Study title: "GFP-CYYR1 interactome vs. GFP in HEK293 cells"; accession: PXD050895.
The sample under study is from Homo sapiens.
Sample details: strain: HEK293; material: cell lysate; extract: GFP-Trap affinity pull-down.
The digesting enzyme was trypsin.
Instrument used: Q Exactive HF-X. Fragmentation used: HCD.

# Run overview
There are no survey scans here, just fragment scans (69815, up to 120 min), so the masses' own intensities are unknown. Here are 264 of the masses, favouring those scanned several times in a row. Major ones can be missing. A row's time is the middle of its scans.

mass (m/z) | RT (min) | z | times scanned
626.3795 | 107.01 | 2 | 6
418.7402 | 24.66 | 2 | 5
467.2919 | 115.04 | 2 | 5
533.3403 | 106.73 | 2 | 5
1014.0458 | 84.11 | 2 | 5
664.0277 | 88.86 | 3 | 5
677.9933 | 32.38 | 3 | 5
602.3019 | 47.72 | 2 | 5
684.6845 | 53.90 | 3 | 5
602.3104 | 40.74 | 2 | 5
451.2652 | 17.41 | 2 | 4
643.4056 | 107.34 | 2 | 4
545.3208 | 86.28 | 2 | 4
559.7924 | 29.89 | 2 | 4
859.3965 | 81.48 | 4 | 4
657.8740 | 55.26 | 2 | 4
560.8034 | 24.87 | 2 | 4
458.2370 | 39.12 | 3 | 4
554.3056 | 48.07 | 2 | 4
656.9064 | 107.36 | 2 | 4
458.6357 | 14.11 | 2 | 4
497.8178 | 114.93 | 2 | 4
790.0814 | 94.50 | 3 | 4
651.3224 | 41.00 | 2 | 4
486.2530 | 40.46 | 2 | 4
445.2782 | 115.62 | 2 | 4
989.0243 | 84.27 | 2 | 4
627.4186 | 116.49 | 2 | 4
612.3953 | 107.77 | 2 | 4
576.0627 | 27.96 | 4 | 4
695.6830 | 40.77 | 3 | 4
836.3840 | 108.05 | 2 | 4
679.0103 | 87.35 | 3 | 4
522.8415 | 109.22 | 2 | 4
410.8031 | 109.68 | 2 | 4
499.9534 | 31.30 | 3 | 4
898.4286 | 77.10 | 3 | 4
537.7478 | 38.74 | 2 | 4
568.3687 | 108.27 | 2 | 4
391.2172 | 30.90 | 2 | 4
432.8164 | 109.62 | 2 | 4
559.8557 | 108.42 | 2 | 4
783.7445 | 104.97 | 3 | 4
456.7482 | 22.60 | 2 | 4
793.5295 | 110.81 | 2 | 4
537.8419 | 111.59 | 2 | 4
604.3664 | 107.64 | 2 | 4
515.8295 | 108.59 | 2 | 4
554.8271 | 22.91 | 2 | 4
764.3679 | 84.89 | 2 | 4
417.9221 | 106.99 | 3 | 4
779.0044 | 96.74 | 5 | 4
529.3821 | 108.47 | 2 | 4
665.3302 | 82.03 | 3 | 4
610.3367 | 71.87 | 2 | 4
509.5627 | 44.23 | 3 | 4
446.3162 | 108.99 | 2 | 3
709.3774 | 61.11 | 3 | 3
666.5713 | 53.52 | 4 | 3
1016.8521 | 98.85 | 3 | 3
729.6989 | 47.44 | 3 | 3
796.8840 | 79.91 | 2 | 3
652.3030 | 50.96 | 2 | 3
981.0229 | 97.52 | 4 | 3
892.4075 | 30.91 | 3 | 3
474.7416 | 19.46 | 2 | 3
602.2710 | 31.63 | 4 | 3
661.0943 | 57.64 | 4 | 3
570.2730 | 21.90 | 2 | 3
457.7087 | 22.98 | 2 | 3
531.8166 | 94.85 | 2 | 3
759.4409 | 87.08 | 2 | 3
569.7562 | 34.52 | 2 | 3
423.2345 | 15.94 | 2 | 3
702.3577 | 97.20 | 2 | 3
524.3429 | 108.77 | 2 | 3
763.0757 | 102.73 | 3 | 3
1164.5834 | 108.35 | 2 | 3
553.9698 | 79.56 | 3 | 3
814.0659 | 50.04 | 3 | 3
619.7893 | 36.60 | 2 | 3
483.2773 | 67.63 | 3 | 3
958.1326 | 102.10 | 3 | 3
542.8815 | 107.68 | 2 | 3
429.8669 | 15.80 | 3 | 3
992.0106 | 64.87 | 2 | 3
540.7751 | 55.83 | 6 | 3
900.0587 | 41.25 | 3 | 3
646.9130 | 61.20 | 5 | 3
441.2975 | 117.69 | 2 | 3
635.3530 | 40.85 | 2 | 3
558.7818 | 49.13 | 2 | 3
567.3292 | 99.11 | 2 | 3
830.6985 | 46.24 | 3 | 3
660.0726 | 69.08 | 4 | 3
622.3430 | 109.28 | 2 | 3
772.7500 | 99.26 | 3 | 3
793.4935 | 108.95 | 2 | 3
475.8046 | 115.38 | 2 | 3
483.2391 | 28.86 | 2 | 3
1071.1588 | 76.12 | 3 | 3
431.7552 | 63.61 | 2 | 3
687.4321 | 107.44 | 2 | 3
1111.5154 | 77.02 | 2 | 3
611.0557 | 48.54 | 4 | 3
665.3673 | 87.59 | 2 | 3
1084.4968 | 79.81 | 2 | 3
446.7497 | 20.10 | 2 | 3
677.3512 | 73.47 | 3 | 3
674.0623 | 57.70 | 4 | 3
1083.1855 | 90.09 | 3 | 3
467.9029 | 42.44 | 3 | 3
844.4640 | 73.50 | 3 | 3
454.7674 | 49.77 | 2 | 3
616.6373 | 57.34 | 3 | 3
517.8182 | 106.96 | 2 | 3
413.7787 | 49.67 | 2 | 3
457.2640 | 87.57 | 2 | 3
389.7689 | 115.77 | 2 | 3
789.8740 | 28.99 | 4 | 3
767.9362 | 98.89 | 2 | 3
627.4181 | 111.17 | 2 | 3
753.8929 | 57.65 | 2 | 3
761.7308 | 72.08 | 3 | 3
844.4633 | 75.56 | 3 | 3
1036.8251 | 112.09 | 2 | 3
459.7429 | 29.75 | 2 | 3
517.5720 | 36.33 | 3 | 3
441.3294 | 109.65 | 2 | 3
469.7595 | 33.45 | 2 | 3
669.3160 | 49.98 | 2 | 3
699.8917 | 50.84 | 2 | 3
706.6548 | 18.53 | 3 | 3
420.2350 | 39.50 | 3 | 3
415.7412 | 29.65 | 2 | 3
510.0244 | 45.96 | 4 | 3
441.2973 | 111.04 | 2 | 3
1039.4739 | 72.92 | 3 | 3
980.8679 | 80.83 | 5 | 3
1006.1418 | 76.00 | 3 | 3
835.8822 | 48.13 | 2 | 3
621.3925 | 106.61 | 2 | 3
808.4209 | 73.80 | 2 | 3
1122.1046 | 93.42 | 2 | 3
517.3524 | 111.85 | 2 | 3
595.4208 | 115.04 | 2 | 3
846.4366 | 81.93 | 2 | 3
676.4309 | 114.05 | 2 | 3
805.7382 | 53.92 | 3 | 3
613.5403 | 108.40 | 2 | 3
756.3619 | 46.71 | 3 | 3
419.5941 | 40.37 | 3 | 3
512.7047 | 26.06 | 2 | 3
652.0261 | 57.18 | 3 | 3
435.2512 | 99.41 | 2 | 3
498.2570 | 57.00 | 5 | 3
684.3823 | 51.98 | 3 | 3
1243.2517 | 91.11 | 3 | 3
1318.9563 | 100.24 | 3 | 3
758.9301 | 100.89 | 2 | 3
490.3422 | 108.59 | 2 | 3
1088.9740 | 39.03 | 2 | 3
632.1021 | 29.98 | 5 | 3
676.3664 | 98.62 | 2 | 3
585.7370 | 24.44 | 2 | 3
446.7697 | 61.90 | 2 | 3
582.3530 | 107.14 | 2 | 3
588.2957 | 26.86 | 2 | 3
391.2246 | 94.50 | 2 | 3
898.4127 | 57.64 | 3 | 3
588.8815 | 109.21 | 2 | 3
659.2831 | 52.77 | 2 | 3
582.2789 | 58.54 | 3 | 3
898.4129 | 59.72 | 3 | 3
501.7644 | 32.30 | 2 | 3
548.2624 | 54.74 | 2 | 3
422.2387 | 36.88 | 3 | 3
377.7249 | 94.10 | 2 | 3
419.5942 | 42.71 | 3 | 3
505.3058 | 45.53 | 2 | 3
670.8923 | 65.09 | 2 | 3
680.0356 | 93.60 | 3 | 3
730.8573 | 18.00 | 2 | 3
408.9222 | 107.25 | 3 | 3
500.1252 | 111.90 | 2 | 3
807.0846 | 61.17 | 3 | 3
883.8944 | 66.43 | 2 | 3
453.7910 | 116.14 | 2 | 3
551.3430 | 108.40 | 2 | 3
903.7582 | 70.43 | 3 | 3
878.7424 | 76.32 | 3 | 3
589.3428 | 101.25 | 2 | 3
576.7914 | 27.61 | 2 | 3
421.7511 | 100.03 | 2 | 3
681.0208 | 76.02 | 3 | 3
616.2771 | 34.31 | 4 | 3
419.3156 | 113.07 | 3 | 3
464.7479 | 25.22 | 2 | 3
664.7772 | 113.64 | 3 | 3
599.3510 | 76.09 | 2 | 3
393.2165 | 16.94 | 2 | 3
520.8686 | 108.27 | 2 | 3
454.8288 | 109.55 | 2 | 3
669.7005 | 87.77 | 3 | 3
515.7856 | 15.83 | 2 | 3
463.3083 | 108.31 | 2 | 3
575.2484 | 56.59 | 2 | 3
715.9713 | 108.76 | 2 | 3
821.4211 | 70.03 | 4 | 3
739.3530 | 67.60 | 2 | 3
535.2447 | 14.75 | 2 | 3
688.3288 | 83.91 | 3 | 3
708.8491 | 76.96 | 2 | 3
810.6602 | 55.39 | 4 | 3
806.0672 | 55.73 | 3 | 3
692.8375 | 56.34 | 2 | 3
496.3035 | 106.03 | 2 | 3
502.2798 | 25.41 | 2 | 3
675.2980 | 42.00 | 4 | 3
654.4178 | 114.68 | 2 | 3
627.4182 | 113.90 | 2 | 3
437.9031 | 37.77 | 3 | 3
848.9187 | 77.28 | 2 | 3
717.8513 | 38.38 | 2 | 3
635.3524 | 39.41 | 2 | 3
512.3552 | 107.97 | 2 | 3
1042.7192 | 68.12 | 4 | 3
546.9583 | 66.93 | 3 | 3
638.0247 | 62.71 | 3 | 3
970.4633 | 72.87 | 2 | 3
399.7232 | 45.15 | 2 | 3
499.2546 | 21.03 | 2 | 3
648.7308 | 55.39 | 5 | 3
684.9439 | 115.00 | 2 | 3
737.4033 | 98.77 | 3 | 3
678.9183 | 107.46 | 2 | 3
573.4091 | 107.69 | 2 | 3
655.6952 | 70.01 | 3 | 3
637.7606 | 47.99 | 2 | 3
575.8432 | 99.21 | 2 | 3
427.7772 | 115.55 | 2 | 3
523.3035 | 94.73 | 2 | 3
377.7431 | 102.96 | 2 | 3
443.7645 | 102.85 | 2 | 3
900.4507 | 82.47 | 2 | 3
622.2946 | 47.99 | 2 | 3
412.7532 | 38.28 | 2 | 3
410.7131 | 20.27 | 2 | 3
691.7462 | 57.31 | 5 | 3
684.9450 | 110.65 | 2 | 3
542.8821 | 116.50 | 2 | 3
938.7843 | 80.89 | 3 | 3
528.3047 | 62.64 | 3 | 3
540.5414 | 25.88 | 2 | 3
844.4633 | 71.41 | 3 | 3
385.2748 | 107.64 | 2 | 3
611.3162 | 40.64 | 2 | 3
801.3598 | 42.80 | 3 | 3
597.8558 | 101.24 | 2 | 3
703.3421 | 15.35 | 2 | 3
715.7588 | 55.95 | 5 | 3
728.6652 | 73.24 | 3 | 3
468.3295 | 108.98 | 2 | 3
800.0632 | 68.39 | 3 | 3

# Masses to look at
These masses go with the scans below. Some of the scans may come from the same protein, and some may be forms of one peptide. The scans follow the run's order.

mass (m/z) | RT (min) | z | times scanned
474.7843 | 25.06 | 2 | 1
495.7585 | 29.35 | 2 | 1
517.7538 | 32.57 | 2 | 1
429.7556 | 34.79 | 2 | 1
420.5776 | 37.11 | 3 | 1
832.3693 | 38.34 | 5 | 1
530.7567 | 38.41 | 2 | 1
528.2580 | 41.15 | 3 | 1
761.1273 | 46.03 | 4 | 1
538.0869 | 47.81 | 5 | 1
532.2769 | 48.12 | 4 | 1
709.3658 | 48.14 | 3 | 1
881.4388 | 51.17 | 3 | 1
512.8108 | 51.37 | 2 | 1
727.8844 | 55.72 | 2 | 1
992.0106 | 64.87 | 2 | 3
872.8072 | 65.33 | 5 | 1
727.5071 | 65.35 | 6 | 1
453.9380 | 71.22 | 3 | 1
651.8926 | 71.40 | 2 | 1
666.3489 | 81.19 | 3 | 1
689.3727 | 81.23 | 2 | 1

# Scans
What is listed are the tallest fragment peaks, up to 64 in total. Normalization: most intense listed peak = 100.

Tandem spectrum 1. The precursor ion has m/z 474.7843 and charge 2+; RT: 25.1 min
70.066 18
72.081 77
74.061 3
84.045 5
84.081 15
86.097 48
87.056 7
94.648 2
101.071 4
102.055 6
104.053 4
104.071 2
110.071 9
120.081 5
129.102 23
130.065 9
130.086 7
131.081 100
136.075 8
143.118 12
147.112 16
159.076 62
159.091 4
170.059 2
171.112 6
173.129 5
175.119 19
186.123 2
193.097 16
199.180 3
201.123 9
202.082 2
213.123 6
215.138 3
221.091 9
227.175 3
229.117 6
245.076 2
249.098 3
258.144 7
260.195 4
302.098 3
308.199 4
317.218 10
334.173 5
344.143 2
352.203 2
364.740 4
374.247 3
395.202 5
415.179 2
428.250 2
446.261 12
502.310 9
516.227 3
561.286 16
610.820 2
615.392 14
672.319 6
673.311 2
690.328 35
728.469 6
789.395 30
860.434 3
Peptide candidates: {"GYILQAKR": "98%"}
Source protein: Glutamate--cysteine ligase regulatory subunit (GCLM, P48507)
Fragment annotation:
175.119  y1
374.247  y3
502.310  y4
615.392  y5
308.199  y5++
728.469  y6
364.740  y6++
221.091  b2
334.173  b3
193.097  a2
84.045  Imm-Q-NH3
84.081  Imm-K-NH3
86.097  Imm-L/I
101.071  Imm-Q
136.075  Imm-Y
Looks chimeric with: SAVEDEGLK, charge 2, m/z 474.24; its peaks: y1 147.112, b2 159.076, b3 258.144, y2 260.195, y3 317.218, y4 446.261, y5 561.286, y6 690.328, y7 789.395, y8 860.434

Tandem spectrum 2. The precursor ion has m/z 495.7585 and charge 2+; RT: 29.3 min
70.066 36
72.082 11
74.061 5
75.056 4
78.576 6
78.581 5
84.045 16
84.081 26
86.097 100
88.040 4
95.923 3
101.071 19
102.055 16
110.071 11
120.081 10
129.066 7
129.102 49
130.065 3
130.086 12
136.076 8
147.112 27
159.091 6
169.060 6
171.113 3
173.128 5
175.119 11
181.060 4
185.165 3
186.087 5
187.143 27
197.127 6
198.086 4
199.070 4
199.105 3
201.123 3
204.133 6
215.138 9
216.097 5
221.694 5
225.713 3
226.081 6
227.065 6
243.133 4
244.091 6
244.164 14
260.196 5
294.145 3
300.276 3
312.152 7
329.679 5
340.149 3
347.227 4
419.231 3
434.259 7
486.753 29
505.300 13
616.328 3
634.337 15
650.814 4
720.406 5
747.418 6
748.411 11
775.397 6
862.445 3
Peptide candidates: {"QDIEASSLK": "99%"}
Source protein: Zinc finger-containing ubiquitin peptidase 1 (ZUP1, Q96AP4)
Fragment annotation:
147.112  y1
260.196  y2
347.227  y3
434.259  y4
505.300  y5
634.337  y6
747.418  y7
862.445  y8
244.091  b2
129.102  y1-H2O
130.086  y1-NH3
616.328  y6-H2O
226.081  b2-H2O
227.065  b2-NH3
340.149  b3-NH3
101.071  a1
216.097  a2
486.753  prec-H2O++
173.128  internal SL-CO
201.123  internal SL
215.138  internal IE-CO
243.133  internal IE
84.045  Imm-E-H2O
84.081  Imm-K-NH3
86.097  Imm-L/I
88.040  Imm-D
102.055  Imm-E

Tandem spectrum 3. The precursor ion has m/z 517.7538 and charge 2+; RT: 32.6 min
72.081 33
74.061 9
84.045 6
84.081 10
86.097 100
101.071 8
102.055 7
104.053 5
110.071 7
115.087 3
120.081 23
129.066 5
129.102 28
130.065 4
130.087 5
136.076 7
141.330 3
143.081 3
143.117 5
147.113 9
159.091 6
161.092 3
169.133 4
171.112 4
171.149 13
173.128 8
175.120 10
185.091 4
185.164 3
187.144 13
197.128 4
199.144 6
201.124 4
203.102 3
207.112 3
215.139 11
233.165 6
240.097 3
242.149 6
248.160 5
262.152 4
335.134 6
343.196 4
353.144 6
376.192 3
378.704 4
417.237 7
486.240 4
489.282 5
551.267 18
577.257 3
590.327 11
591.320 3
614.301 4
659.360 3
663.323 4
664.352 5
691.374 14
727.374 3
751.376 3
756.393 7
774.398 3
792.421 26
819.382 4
Peptide candidates: {"[Gln->pyro-Glu]-QATSISSETK": "99%"}
Source protein: DNA mismatch repair protein Msh6 (MSH6, P52701)
Fragment annotation:
147.113  y1
248.160  y2
551.267  y5
664.352  y6
751.376  y7
376.192  y7++
129.102  y1-H2O
130.087  y1-NH3
353.144  b4-H2O
84.045  a1
74.061  Imm-T
84.081  Imm-K-NH3
86.097  Imm-L/I
101.071  Imm-Q
102.055  Imm-E

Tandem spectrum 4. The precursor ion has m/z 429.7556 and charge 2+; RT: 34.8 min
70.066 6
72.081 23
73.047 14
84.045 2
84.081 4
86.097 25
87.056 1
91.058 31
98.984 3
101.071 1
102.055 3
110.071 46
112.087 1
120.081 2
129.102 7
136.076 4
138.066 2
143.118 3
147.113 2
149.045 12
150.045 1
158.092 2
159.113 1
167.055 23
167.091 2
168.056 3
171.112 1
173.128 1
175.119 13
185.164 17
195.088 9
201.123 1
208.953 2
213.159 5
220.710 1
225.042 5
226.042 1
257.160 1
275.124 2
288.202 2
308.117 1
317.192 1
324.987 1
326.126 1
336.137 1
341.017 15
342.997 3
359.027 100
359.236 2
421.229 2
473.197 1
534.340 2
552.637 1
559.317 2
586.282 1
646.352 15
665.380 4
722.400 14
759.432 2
Peptide candidates: {"VLSELAAR": "98%"}
Source protein: Uncharacterized protein CXorf38 (CXorf38, Q8TB03)
Fragment annotation:
175.119  y1
317.192  y3
559.317  y5
646.352  y6
759.432  y7
213.159  b2
158.092  y1-NH3
185.164  a2
72.081  Imm-V
84.045  Imm-E-H2O
86.097  Imm-L/I
102.055  Imm-E
112.087  Imm-R-NH3
Looks chimeric with: HGMFLVR, charge 2, m/z 430.23; its peaks: b2 195.088, b3 326.126, b4 473.197, y4 534.340, b5 586.282, y5 665.380, y6 722.400

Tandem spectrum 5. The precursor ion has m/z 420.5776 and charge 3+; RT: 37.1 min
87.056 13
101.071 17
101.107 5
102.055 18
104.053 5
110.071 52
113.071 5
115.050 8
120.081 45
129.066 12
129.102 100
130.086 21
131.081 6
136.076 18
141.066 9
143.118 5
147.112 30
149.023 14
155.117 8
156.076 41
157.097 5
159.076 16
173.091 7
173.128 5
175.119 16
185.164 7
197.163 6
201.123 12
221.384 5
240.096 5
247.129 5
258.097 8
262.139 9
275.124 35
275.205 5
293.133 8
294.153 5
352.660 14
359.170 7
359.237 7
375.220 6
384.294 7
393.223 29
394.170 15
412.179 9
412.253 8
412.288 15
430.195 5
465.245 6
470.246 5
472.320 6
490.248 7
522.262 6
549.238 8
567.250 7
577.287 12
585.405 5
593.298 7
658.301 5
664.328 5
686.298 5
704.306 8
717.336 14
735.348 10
Peptide candidates: {"KIVAIGTSDLDK": "99%"}
Source protein: Glutamate--cysteine ligase regulatory subunit (GCLM, P48507)
Fragment annotation:
147.112  y1
262.139  y2
375.220  y3
490.248  y4
577.287  y5
735.348  y7
412.288  b4
129.102  y1-H2O
130.086  y1-NH3
717.336  y7-H2O
359.170  y7-H2O++
101.107  a1
384.294  a4

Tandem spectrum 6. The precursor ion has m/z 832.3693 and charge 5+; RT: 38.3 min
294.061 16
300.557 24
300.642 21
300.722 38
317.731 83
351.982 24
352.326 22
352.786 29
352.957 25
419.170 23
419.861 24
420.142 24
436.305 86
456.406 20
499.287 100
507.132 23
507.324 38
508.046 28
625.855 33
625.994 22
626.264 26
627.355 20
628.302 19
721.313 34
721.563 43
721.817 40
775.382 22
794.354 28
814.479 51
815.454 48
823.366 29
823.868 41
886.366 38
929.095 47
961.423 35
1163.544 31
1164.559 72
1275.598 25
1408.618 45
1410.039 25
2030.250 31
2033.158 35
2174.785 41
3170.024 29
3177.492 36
Peptide candidates: unidentified

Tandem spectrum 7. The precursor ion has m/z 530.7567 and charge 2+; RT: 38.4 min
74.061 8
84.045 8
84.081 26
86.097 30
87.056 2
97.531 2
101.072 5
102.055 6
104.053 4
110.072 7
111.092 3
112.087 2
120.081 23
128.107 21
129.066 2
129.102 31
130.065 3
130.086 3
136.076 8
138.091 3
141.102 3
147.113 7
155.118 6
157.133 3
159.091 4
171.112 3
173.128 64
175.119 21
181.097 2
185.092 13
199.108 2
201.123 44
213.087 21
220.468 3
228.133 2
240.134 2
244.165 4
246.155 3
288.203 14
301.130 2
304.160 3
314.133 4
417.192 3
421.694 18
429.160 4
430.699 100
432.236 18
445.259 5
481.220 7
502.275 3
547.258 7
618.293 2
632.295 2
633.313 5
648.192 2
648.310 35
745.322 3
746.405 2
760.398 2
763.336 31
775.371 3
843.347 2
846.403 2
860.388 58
Peptide candidates: {"VTPDTDWAR": "99%"}
Source protein: ATP-citrate synthase (ACLY, P53396)
Fragment annotation:
175.119  y1
246.155  y2
432.236  y3
547.258  y4
648.310  y5
763.336  y6
860.388  y7
430.699  y7++
481.220  y8++
201.123  b2
745.322  y6-H2O
421.694  y7-H2O++
173.128  a2
171.112  internal TP-CO
181.097  internal TP-H2O
185.092  internal PD-CO
199.108  internal TP
213.087  internal PD
314.133  internal TPD
429.160  internal PDTD
74.061  Imm-T
112.087  Imm-R-NH3
159.091  Imm-W

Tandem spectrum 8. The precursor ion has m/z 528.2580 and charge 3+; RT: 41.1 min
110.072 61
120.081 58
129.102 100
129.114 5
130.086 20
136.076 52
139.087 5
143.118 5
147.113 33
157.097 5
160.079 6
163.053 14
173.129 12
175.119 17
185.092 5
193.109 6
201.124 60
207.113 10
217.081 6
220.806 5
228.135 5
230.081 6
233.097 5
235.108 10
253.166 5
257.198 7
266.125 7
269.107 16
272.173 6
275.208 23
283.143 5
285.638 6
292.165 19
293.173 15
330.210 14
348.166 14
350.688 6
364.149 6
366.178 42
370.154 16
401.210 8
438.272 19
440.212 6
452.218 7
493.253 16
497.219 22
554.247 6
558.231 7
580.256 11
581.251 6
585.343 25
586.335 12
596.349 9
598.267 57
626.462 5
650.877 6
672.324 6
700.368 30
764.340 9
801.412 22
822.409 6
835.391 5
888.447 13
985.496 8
Peptide candidates: {"DIHMTPSTDFYKK": "99%"}
Source protein: Protein transport protein Sec24A (SEC24A, O95486)
Fragment annotation:
147.113  y1
275.208  y2
438.272  y3
585.343  y4
293.173  y4++
700.368  y5
350.688  y5++
801.412  y6
401.210  y6++
888.447  y7
985.496  y8
493.253  y8++
452.218  y11+++
366.178  b3
497.219  b4
598.267  b5
348.166  b6++
129.102  y1-H2O
130.086  y1-NH3
257.198  y2-H2O
580.256  b5-H2O
764.340  b7-H2O
201.124  a2
157.097  internal PS-CO
185.092  internal PS
217.081  internal TD
233.097  internal MT
269.107  internal HM
292.165  internal YK
364.149  internal TDF
370.154  internal HMT
110.072  Imm-H
120.081  Imm-F
136.076  Imm-Y

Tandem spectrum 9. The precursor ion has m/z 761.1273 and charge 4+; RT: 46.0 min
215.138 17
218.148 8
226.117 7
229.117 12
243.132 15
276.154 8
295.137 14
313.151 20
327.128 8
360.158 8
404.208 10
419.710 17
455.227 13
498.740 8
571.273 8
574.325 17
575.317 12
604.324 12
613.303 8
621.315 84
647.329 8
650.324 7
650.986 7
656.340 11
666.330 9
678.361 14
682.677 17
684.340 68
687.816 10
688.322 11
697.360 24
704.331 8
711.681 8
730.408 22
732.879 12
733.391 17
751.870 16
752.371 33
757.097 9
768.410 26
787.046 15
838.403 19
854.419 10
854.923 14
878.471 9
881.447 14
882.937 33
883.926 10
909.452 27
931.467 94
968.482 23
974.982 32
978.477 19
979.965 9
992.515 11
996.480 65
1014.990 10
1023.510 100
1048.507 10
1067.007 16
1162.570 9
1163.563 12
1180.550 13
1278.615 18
Peptide candidates: {"EGGRAAAAPGASPSPGGDAAWSEAGPGPRPLAR": "90%"}
Source protein: DNA mismatch repair protein Msh6 (MSH6, P52701)
Fragment annotation:
604.324  y12++
697.360  y13++
732.879  y14++
768.410  y15++
854.419  y17++
882.937  y18++
931.467  y19++
621.315  y19+++
974.982  y20++
650.324  y20+++
1023.510  y21++
682.677  y21+++
1067.007  y22++
711.681  y22+++
881.447  y29+++
613.303  b7
684.340  b8
838.403  b10
419.710  b10++
909.452  b11
455.227  b11++
996.480  b12
498.740  b12++
1180.550  b14
1014.990  y21-NH3++
666.330  b8-H2O
978.477  b12-H2O
1162.570  b14-H2O
1163.563  b14-NH3
687.816  b17-NH3++
656.340  a8
968.482  a12
226.117  internal APG
313.151  internal PGAS
327.128  internal PGGD
688.322  b17-NH3++ iso1
854.923  y17++ iso1

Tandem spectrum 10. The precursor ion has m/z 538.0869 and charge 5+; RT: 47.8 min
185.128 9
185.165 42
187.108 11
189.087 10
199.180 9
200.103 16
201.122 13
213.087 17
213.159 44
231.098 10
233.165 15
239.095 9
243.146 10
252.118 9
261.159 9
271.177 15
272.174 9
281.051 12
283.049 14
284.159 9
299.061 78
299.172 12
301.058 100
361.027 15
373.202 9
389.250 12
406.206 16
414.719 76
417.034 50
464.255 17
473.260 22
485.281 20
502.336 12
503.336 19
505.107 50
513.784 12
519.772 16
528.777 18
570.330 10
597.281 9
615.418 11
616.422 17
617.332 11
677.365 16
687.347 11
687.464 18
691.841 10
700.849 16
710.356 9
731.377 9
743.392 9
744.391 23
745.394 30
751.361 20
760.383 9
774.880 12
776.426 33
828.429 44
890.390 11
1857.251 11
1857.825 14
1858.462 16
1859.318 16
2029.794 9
Peptide candidates: no reliable match

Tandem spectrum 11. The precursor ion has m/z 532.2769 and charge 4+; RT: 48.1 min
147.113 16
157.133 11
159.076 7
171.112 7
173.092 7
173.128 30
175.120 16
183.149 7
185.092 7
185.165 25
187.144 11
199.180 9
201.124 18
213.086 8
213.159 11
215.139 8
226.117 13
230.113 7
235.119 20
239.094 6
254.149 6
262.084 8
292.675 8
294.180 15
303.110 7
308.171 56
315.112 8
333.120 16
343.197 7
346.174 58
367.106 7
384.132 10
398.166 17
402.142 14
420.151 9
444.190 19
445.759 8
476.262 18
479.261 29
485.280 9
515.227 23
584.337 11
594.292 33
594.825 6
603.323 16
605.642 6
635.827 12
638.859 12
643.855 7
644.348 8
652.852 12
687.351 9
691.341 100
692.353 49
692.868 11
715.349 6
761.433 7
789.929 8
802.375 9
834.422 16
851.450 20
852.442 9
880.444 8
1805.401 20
Peptide candidates: {"IGHPAPNFKATAVMPDGQFK": "99%"}
Source protein: Peroxiredoxin-1 (PRDX1, Q06830)
Fragment annotation:
147.113  y1
294.180  y2
479.261  y4
594.292  y5
691.341  y6
346.174  y6++
171.112  b2
308.171  b3
476.262  b5
687.351  b7
834.422  b8
603.323  b12++
652.852  b13++
852.442  y16-H2O++
643.855  b13-H2O++
644.348  b13-NH3++
173.092  internal AT
185.092  internal PD-CO
213.086  internal PD
235.119  internal HP
343.197  internal ATAV
398.166  internal PDGQ

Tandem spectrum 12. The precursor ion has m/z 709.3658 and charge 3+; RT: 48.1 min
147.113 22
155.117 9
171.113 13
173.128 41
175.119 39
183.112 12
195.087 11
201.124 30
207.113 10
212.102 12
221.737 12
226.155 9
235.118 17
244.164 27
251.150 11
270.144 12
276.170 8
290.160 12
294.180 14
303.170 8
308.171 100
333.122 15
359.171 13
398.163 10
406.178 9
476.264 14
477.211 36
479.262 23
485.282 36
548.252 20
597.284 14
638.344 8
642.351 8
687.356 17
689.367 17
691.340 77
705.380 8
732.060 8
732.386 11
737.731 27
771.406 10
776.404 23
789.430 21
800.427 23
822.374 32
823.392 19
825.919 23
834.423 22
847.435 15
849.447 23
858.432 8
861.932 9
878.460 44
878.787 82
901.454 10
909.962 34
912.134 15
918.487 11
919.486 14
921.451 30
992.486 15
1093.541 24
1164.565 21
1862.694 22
The same neutral mass as scan 11, in a different charge state and at about the same time. Shared peaks include that scan's b3, b5, b7, b8, y1, y2, y4 and y6.
Peptide candidates: {"IGHPAPNFKATAVMPDGQFK": "99%"}
Source protein: Peroxiredoxin-1 (PRDX1, Q06830)
Fragment annotation:
147.113  y1
294.180  y2
479.262  y4
691.340  y6
822.374  y7
921.451  y8
992.486  y9
1093.541  y10
1164.565  y11
825.919  y15++
909.962  y17++
171.113  b2
308.171  b3
476.264  b5
687.356  b7
834.423  b8
276.170  y2-H2O
901.454  y17-NH3++
290.160  b3-H2O
359.171  internal PNF

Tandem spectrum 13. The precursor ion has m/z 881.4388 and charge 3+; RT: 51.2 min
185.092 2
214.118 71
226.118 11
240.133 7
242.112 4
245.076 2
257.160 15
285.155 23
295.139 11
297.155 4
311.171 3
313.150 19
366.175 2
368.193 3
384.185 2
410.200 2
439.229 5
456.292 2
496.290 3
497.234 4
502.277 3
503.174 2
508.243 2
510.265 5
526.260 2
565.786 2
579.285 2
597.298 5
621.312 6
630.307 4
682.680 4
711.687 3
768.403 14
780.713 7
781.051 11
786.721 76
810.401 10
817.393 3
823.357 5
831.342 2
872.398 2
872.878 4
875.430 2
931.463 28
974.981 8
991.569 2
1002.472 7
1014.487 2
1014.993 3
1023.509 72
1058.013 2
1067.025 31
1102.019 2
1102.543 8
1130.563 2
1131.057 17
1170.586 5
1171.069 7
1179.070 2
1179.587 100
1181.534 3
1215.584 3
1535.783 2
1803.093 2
Relative to scan 9, the neutral mass is about 399.19 Da lighter. The peaks in common include that scan's y15++, y19++, y20++, y21++ and y22++. Shifted by that mass: scan 9's b7 to 214.118 (b3 here), b8 to 285.155 (b4 here), b11 to 510.265 (b7 here), b12 to 597.298 (b8 here).
Peptide candidates: {"AAAAPGASPSPGGDAAWSEAGPGPRPLAR": "90%"}
Source protein: DNA mismatch repair protein Msh6 (MSH6, P52701)
Fragment annotation:
456.292  y4
991.569  y10
496.290  y10++
768.403  y15++
931.463  y19++
974.981  y20++
1023.509  y21++
1067.025  y22++
1102.543  y23++
1131.057  y24++
1179.587  y25++
810.401  y26+++
214.118  b3
285.155  b4
439.229  b6
510.265  b7
597.298  b8
1014.993  y21-NH3++
1058.013  y22-H2O++
1170.586  y25-H2O++
1171.069  y25-NH3++
579.285  b8-H2O
257.160  a4
875.430  prec-H2O+++
185.092  internal SP
226.118  internal APG
240.133  internal AAP
242.112  internal SPG
297.155  internal AAPG
311.171  internal AAAP
313.150  internal PGAS
410.200  internal PGASP
497.234  internal PGASPS

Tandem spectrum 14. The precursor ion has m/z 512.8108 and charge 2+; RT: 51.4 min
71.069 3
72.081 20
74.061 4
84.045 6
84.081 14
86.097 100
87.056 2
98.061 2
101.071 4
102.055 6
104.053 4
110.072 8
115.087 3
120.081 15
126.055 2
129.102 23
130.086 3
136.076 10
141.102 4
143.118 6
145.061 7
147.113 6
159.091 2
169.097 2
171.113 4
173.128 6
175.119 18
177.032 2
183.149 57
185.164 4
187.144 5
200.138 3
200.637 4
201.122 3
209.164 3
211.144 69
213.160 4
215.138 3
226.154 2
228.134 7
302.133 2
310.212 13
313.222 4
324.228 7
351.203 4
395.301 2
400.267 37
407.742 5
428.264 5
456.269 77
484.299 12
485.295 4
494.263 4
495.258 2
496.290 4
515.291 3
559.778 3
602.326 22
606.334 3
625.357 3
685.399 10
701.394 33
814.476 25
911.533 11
Peptide candidates: {"IPLVSDPKR": "99%"}
Source protein: Peroxiredoxin-1 (PRDX1, Q06830)
Fragment annotation:
175.119  y1
400.267  y3
515.291  y4
602.326  y5
701.394  y6
351.203  y6++
814.476  y7
407.742  y7++
911.533  y8
456.269  y8++
211.144  b2
324.228  b3
625.357  b6
183.149  a2
185.164  internal LV-CO
213.160  internal LV
226.154  internal PK
302.133  internal VSD
310.212  internal PLV
72.081  Imm-V
84.081  Imm-K-NH3
86.097  Imm-L/I

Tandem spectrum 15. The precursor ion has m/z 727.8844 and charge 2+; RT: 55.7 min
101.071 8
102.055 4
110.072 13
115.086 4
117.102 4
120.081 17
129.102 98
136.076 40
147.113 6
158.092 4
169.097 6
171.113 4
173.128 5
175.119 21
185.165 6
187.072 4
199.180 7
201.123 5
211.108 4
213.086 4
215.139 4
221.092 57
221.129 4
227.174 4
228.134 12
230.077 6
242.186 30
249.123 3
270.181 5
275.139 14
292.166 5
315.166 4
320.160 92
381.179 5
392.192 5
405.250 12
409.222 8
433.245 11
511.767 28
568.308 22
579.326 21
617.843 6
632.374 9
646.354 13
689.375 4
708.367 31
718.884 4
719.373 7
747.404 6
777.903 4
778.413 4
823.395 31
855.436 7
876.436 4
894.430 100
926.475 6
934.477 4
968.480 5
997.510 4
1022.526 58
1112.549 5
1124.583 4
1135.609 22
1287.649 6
Peptide candidates: {"YGVLKADEGISFR": "99%"}
Source protein: Peroxiredoxin-1 (PRDX1, Q06830)
Fragment annotation:
175.119  y1
409.222  y3
579.326  y5
708.367  y6
823.395  y7
894.430  y8
1022.526  y9
511.767  y9++
1135.609  y10
568.308  y10++
617.843  y11++
646.354  y12++
221.092  b2
320.160  b3
433.245  b4
632.374  b6
747.404  b7
158.092  y1-NH3
392.192  y3-NH3
292.166  a3
405.250  a4
718.884  prec-H2O++
719.373  prec-NH3++
171.113  internal GI
173.128  internal IS-CO
187.072  internal AD
201.123  internal IS
242.186  internal LK
270.181  internal GVL
315.166  internal KAD
102.055  Imm-E
120.081  Imm-F
136.076  Imm-Y

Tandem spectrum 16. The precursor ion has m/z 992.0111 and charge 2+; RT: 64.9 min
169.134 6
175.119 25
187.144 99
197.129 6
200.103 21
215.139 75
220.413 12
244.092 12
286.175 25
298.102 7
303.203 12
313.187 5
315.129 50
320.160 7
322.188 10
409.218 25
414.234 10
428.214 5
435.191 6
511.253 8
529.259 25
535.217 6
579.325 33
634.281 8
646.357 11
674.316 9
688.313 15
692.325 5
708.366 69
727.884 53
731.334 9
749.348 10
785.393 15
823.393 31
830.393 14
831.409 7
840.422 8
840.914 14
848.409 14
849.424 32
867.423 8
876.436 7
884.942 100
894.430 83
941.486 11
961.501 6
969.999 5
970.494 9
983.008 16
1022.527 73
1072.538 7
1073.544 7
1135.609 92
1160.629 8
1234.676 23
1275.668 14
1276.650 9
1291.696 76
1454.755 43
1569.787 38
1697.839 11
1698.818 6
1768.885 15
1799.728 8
Relative to scan 15, this peptide measures about 528.25 Da heavier. Recurring here: scan 15's y3, y5, y6, y7, y8, y9, y10 and y12++. Shifted by that mass: that scan's b2 to 749.348 (b7 here), b3 to 848.409 (b8 here), b4 to 961.501 (b9 here), b6 to 1160.629 (b11 here), b7 to 1275.668 (b12 here).
Peptide candidates: {"TIAQDYGVLKADEGISFR": "99%"}
Source protein: Peroxiredoxin-1 (PRDX1, Q06830)
Fragment annotation:
175.119  y1
322.188  y2
409.218  y3
579.325  y5
708.366  y6
823.393  y7
894.430  y8
1022.527  y9
1135.609  y10
1234.676  y11
1291.696  y12
646.357  y12++
1454.755  y13
727.884  y13++
1569.787  y14
785.393  y14++
1697.839  y15
849.424  y15++
1768.885  y16
884.942  y16++
941.486  y17++
215.139  b2
286.175  b3
414.234  b4
529.259  b5
692.325  b6
749.348  b7
848.409  b8
961.501  b9
1160.629  b11
1275.668  b12
831.409  b16++
840.422  y15-H2O++
840.914  y15-NH3++
197.129  b2-H2O
511.253  b5-H2O
674.316  b6-H2O
731.334  b7-H2O
830.393  b8-H2O
187.144  a2
983.008  prec-H2O++
200.103  internal AQ
244.092  internal QD
313.187  internal IAQ
315.129  internal AQD
320.160  internal YGV
428.214  internal IAQD

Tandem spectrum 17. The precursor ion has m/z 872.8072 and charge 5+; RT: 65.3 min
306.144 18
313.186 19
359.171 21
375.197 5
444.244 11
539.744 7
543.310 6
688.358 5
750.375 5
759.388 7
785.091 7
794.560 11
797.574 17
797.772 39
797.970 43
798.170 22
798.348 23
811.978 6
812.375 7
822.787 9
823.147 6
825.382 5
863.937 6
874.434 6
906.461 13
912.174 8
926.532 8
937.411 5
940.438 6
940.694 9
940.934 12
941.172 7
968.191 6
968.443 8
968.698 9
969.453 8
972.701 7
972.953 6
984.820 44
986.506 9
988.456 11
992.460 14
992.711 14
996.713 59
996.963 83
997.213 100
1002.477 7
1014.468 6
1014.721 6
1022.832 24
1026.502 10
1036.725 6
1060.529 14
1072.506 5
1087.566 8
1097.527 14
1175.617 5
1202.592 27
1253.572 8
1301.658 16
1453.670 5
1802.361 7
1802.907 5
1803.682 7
Peptide candidates: {"AFSAPQNSESQAHVSGGGDDSSRPTVWYHETLEWLKEEK": "60%"}
Source protein: DNA mismatch repair protein Msh6 (MSH6, P52701), if the peptide is right
Fragment annotation:
1175.617  y9
940.438  y24+++
1453.670  y25++
969.453  y25+++
1002.477  y26+++
1253.572  y33+++
306.144  b3
359.171  b4-H2O
Looks chimeric with: TTLQVDTLNAELAAER, charge 2, m/z 872.96; its peaks: y3 375.197, b4 444.244, b5 543.310, y6 688.358, y7 759.388, b9 986.506, y10 1087.566, y11 1202.592, y12 1301.658

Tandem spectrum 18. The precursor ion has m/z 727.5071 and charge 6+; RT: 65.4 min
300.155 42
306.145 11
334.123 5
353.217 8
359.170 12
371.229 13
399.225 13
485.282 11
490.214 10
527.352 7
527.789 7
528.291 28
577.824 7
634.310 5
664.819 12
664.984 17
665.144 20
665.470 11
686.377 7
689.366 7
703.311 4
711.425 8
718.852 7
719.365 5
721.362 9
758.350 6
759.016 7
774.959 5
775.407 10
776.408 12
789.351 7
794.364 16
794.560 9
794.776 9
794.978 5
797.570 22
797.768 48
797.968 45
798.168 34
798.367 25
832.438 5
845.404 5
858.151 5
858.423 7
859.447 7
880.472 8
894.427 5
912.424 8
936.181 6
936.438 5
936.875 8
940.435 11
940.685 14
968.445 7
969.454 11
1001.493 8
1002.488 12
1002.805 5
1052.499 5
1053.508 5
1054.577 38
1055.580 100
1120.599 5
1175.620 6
Peptide candidates: {"AFSAPQNSESQAHVSGGGDDSSRPTVWYHETLEWLKEEK": "60%"}
Source protein: DNA mismatch repair protein Msh6 (MSH6, P52701), if the peptide is right
Fragment annotation:
832.438  y6
1175.620  y9
721.362  y11++
940.435  y24+++
969.454  y25+++
1002.488  y26+++
306.145  b3
359.170  b4-H2O

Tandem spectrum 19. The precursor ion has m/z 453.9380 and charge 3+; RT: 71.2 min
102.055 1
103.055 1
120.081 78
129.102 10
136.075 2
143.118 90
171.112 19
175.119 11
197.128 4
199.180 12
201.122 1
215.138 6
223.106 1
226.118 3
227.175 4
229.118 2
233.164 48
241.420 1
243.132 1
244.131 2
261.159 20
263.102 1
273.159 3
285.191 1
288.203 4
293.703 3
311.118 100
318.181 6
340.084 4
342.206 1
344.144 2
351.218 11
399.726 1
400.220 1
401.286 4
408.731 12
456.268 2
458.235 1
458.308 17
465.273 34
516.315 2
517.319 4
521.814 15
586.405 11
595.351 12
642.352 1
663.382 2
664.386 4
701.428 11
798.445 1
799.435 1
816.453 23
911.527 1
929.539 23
Peptide candidates: {"GLFIIDDKGILR": "99%"}
Source protein: Peroxiredoxin-1 (PRDX1, Q06830) (or a close relative)
Fragment annotation:
175.119  y1
288.203  y2
401.286  y3
458.308  y4
586.405  y5
293.703  y5++
701.428  y6
351.218  y6++
816.453  y7
408.731  y7++
929.539  y8
465.273  y8++
521.814  y9++
595.351  y10++
171.112  b2
318.181  b3
285.191  y5-NH3++
798.445  y7-H2O
799.435  y7-NH3
399.726  y7-H2O++
400.220  y7-NH3++
911.527  y8-H2O
456.268  y8-H2O++
143.118  a2
199.180  internal II-CO
201.122  internal ID-CO
227.175  internal II
229.118  internal ID
233.164  internal LF-CO
244.131  internal DK
261.159  internal LF
344.144  internal IDD
120.081  Imm-F

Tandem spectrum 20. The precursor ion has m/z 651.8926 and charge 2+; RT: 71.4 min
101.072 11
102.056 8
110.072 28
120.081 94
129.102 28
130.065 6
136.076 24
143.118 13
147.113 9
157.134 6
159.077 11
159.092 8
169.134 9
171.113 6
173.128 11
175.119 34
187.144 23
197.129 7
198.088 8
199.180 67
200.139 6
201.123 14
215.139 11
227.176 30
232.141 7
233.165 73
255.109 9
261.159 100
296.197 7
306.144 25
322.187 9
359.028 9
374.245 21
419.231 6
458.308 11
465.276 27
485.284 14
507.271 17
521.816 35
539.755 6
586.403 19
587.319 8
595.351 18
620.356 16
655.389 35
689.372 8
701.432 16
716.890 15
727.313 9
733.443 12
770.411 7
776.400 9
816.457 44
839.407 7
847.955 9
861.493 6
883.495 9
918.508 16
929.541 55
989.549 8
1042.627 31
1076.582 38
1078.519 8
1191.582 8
Against scan 19, this peptide measures about 57.02 Da lighter. Shared peaks include that scan's y4, y5, y6, y7, y8, y8++, y9++ and y10++. Shifted by that mass: scan 19's b3 to 261.159 (b2 here).
Peptide candidates: {"LFIIDDKGILR": "99%"}
Source protein: Peroxiredoxin-1 (PRDX1, Q06830) (or a close relative)
Fragment annotation:
175.119  y1
458.308  y4
586.403  y5
701.432  y6
816.457  y7
929.541  y8
465.276  y8++
1042.627  y9
521.816  y9++
595.351  y10++
261.159  b2
374.245  b3
233.165  a2
143.118  internal GI-CO
171.113  internal GI
199.180  internal II-CO
227.176  internal II
120.081  Imm-F

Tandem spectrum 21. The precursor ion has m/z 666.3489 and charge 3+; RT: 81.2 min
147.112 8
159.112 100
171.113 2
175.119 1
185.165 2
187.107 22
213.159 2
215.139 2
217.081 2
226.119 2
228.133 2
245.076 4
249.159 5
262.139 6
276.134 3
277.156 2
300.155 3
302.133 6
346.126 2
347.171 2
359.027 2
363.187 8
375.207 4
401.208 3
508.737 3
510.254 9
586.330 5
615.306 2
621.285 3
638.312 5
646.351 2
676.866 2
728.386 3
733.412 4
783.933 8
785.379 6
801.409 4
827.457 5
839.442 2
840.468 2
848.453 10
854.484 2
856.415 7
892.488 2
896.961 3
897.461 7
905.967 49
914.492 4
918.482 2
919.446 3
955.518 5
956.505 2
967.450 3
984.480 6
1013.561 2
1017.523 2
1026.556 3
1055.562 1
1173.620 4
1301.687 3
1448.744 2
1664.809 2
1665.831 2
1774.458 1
Peptide candidates: {"SVDETLRLVQAFQFTDK": "99%"}
Source protein: Peroxiredoxin-1 (PRDX1, Q06830)
Fragment annotation:
147.112  y1
262.139  y2
363.187  y3
510.254  y4
638.312  y5
785.379  y6
856.415  y7
984.480  y8
676.866  y11++
733.412  y12++
783.933  y13++
848.453  y14++
905.967  y15++
187.107  b2
302.133  b3
801.409  b7
401.208  b7++
914.492  b8
1013.561  b9
621.285  y5-NH3
967.450  y8-NH3
839.442  y14-H2O++
896.961  y15-H2O++
897.461  b8-NH3
159.112  a2
185.165  internal LV-CO
213.159  internal LV
215.139  internal TL
217.081  internal TD
228.133  internal VQ
245.076  internal DE
276.134  internal FQ
346.126  internal DET
347.171  internal QAF

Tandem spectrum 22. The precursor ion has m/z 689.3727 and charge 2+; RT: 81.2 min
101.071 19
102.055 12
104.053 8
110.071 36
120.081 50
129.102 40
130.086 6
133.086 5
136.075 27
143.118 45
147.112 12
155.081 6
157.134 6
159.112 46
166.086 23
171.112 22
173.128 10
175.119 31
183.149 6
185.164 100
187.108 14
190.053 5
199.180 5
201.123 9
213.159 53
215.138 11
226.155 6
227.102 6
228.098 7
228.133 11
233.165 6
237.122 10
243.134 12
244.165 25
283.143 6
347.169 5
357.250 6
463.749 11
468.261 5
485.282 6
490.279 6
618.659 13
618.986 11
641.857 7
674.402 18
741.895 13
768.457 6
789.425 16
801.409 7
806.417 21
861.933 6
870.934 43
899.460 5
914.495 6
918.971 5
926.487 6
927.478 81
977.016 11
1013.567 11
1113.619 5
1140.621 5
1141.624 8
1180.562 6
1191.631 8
Against scan 21, this peptide measures about 619.29 Da lighter. Shared peaks include scan 21's b2, b7, b8 and b9. Moved by the same mass: scan 21's y6 to 166.086 (y1 here), y7 to 237.122 (y2 here).
Peptide candidates: {"SVDETLRLVQAF": "60%"}
Source protein: Peroxiredoxin-1 (PRDX1, Q06830) (or a close relative), if the peptide is right
Fragment annotation:
166.086  y1
237.122  y2
1191.631  y10
187.108  b2
801.409  b7
914.495  b8
1013.567  b9
1141.624  b10
347.169  y3-H2O
159.112  a2
1113.619  a10
101.071  Imm-Q
102.055  Imm-E
120.081  Imm-F

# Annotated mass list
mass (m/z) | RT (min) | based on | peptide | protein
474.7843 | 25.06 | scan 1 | GYILQAKR | GCLM
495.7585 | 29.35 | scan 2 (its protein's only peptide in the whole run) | QDIEASSLK | ZUP1 (rests on one peptide)
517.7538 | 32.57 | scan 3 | [Gln->pyro-Glu]-QATSISSETK | MSH6
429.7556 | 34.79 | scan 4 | VLSELAAR | CXorf38
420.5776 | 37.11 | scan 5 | KIVAIGTSDLDK | GCLM
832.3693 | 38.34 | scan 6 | no label | -
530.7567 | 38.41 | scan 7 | VTPDTDWAR | ACLY
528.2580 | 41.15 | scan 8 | DIHMTPSTDFYKK | SEC24A
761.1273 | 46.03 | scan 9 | EGGRAAAAPGASPSPGGDAAWSEAGPGPRPLAR | MSH6
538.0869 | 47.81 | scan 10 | no label | -
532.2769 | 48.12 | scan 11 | IGHPAPNFKATAVMPDGQFK | PRDX1
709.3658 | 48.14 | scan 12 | IGHPAPNFKATAVMPDGQFK | PRDX1
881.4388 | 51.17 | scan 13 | AAAAPGASPSPGGDAAWSEAGPGPRPLAR | MSH6
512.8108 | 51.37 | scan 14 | IPLVSDPKR | PRDX1
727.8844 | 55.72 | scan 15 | YGVLKADEGISFR | PRDX1
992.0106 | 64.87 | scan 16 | TIAQDYGVLKADEGISFR | PRDX1
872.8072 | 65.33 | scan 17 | AFSAPQNSESQAHVSGGGDDSSRPTVWYHETLEWLKEEK (uncertain) | MSH6, if the peptide is right
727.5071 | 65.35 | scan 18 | AFSAPQNSESQAHVSGGGDDSSRPTVWYHETLEWLKEEK (uncertain) | MSH6, if the peptide is right
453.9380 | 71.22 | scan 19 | GLFIIDDKGILR | PRDX1 (or a close relative)
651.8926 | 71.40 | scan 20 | LFIIDDKGILR | PRDX1 (or a close relative)
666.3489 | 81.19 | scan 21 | SVDETLRLVQAFQFTDK | PRDX1
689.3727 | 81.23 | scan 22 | SVDETLRLVQAF (uncertain) | PRDX1 (or a close relative), if the peptide is right

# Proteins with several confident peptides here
- Scans 1 and 5: 2 peptides of Glutamate--cysteine ligase regulatory subunit (GCLM, P48507). These scans cover residues 158-169 and 264-271 of its 274 residues.
- Scans 3, 9 and 13: 3 peptides of DNA mismatch repair protein Msh6 (MSH6, P52701). These scans cover residues 30-62 and 325-334 of its 1360 residues. Scans 17 and 18 may belong here too.
- Scans 11, 12, 14, 15, 16, 19, 20 and 21: 7 peptides of Peroxiredoxin-1 (PRDX1, Q06830). These scans cover residues 8-27, 102-140 and 152-168 of its 199 residues. 2 of the peptides could also come from a close relative. Scan 22 may belong here too.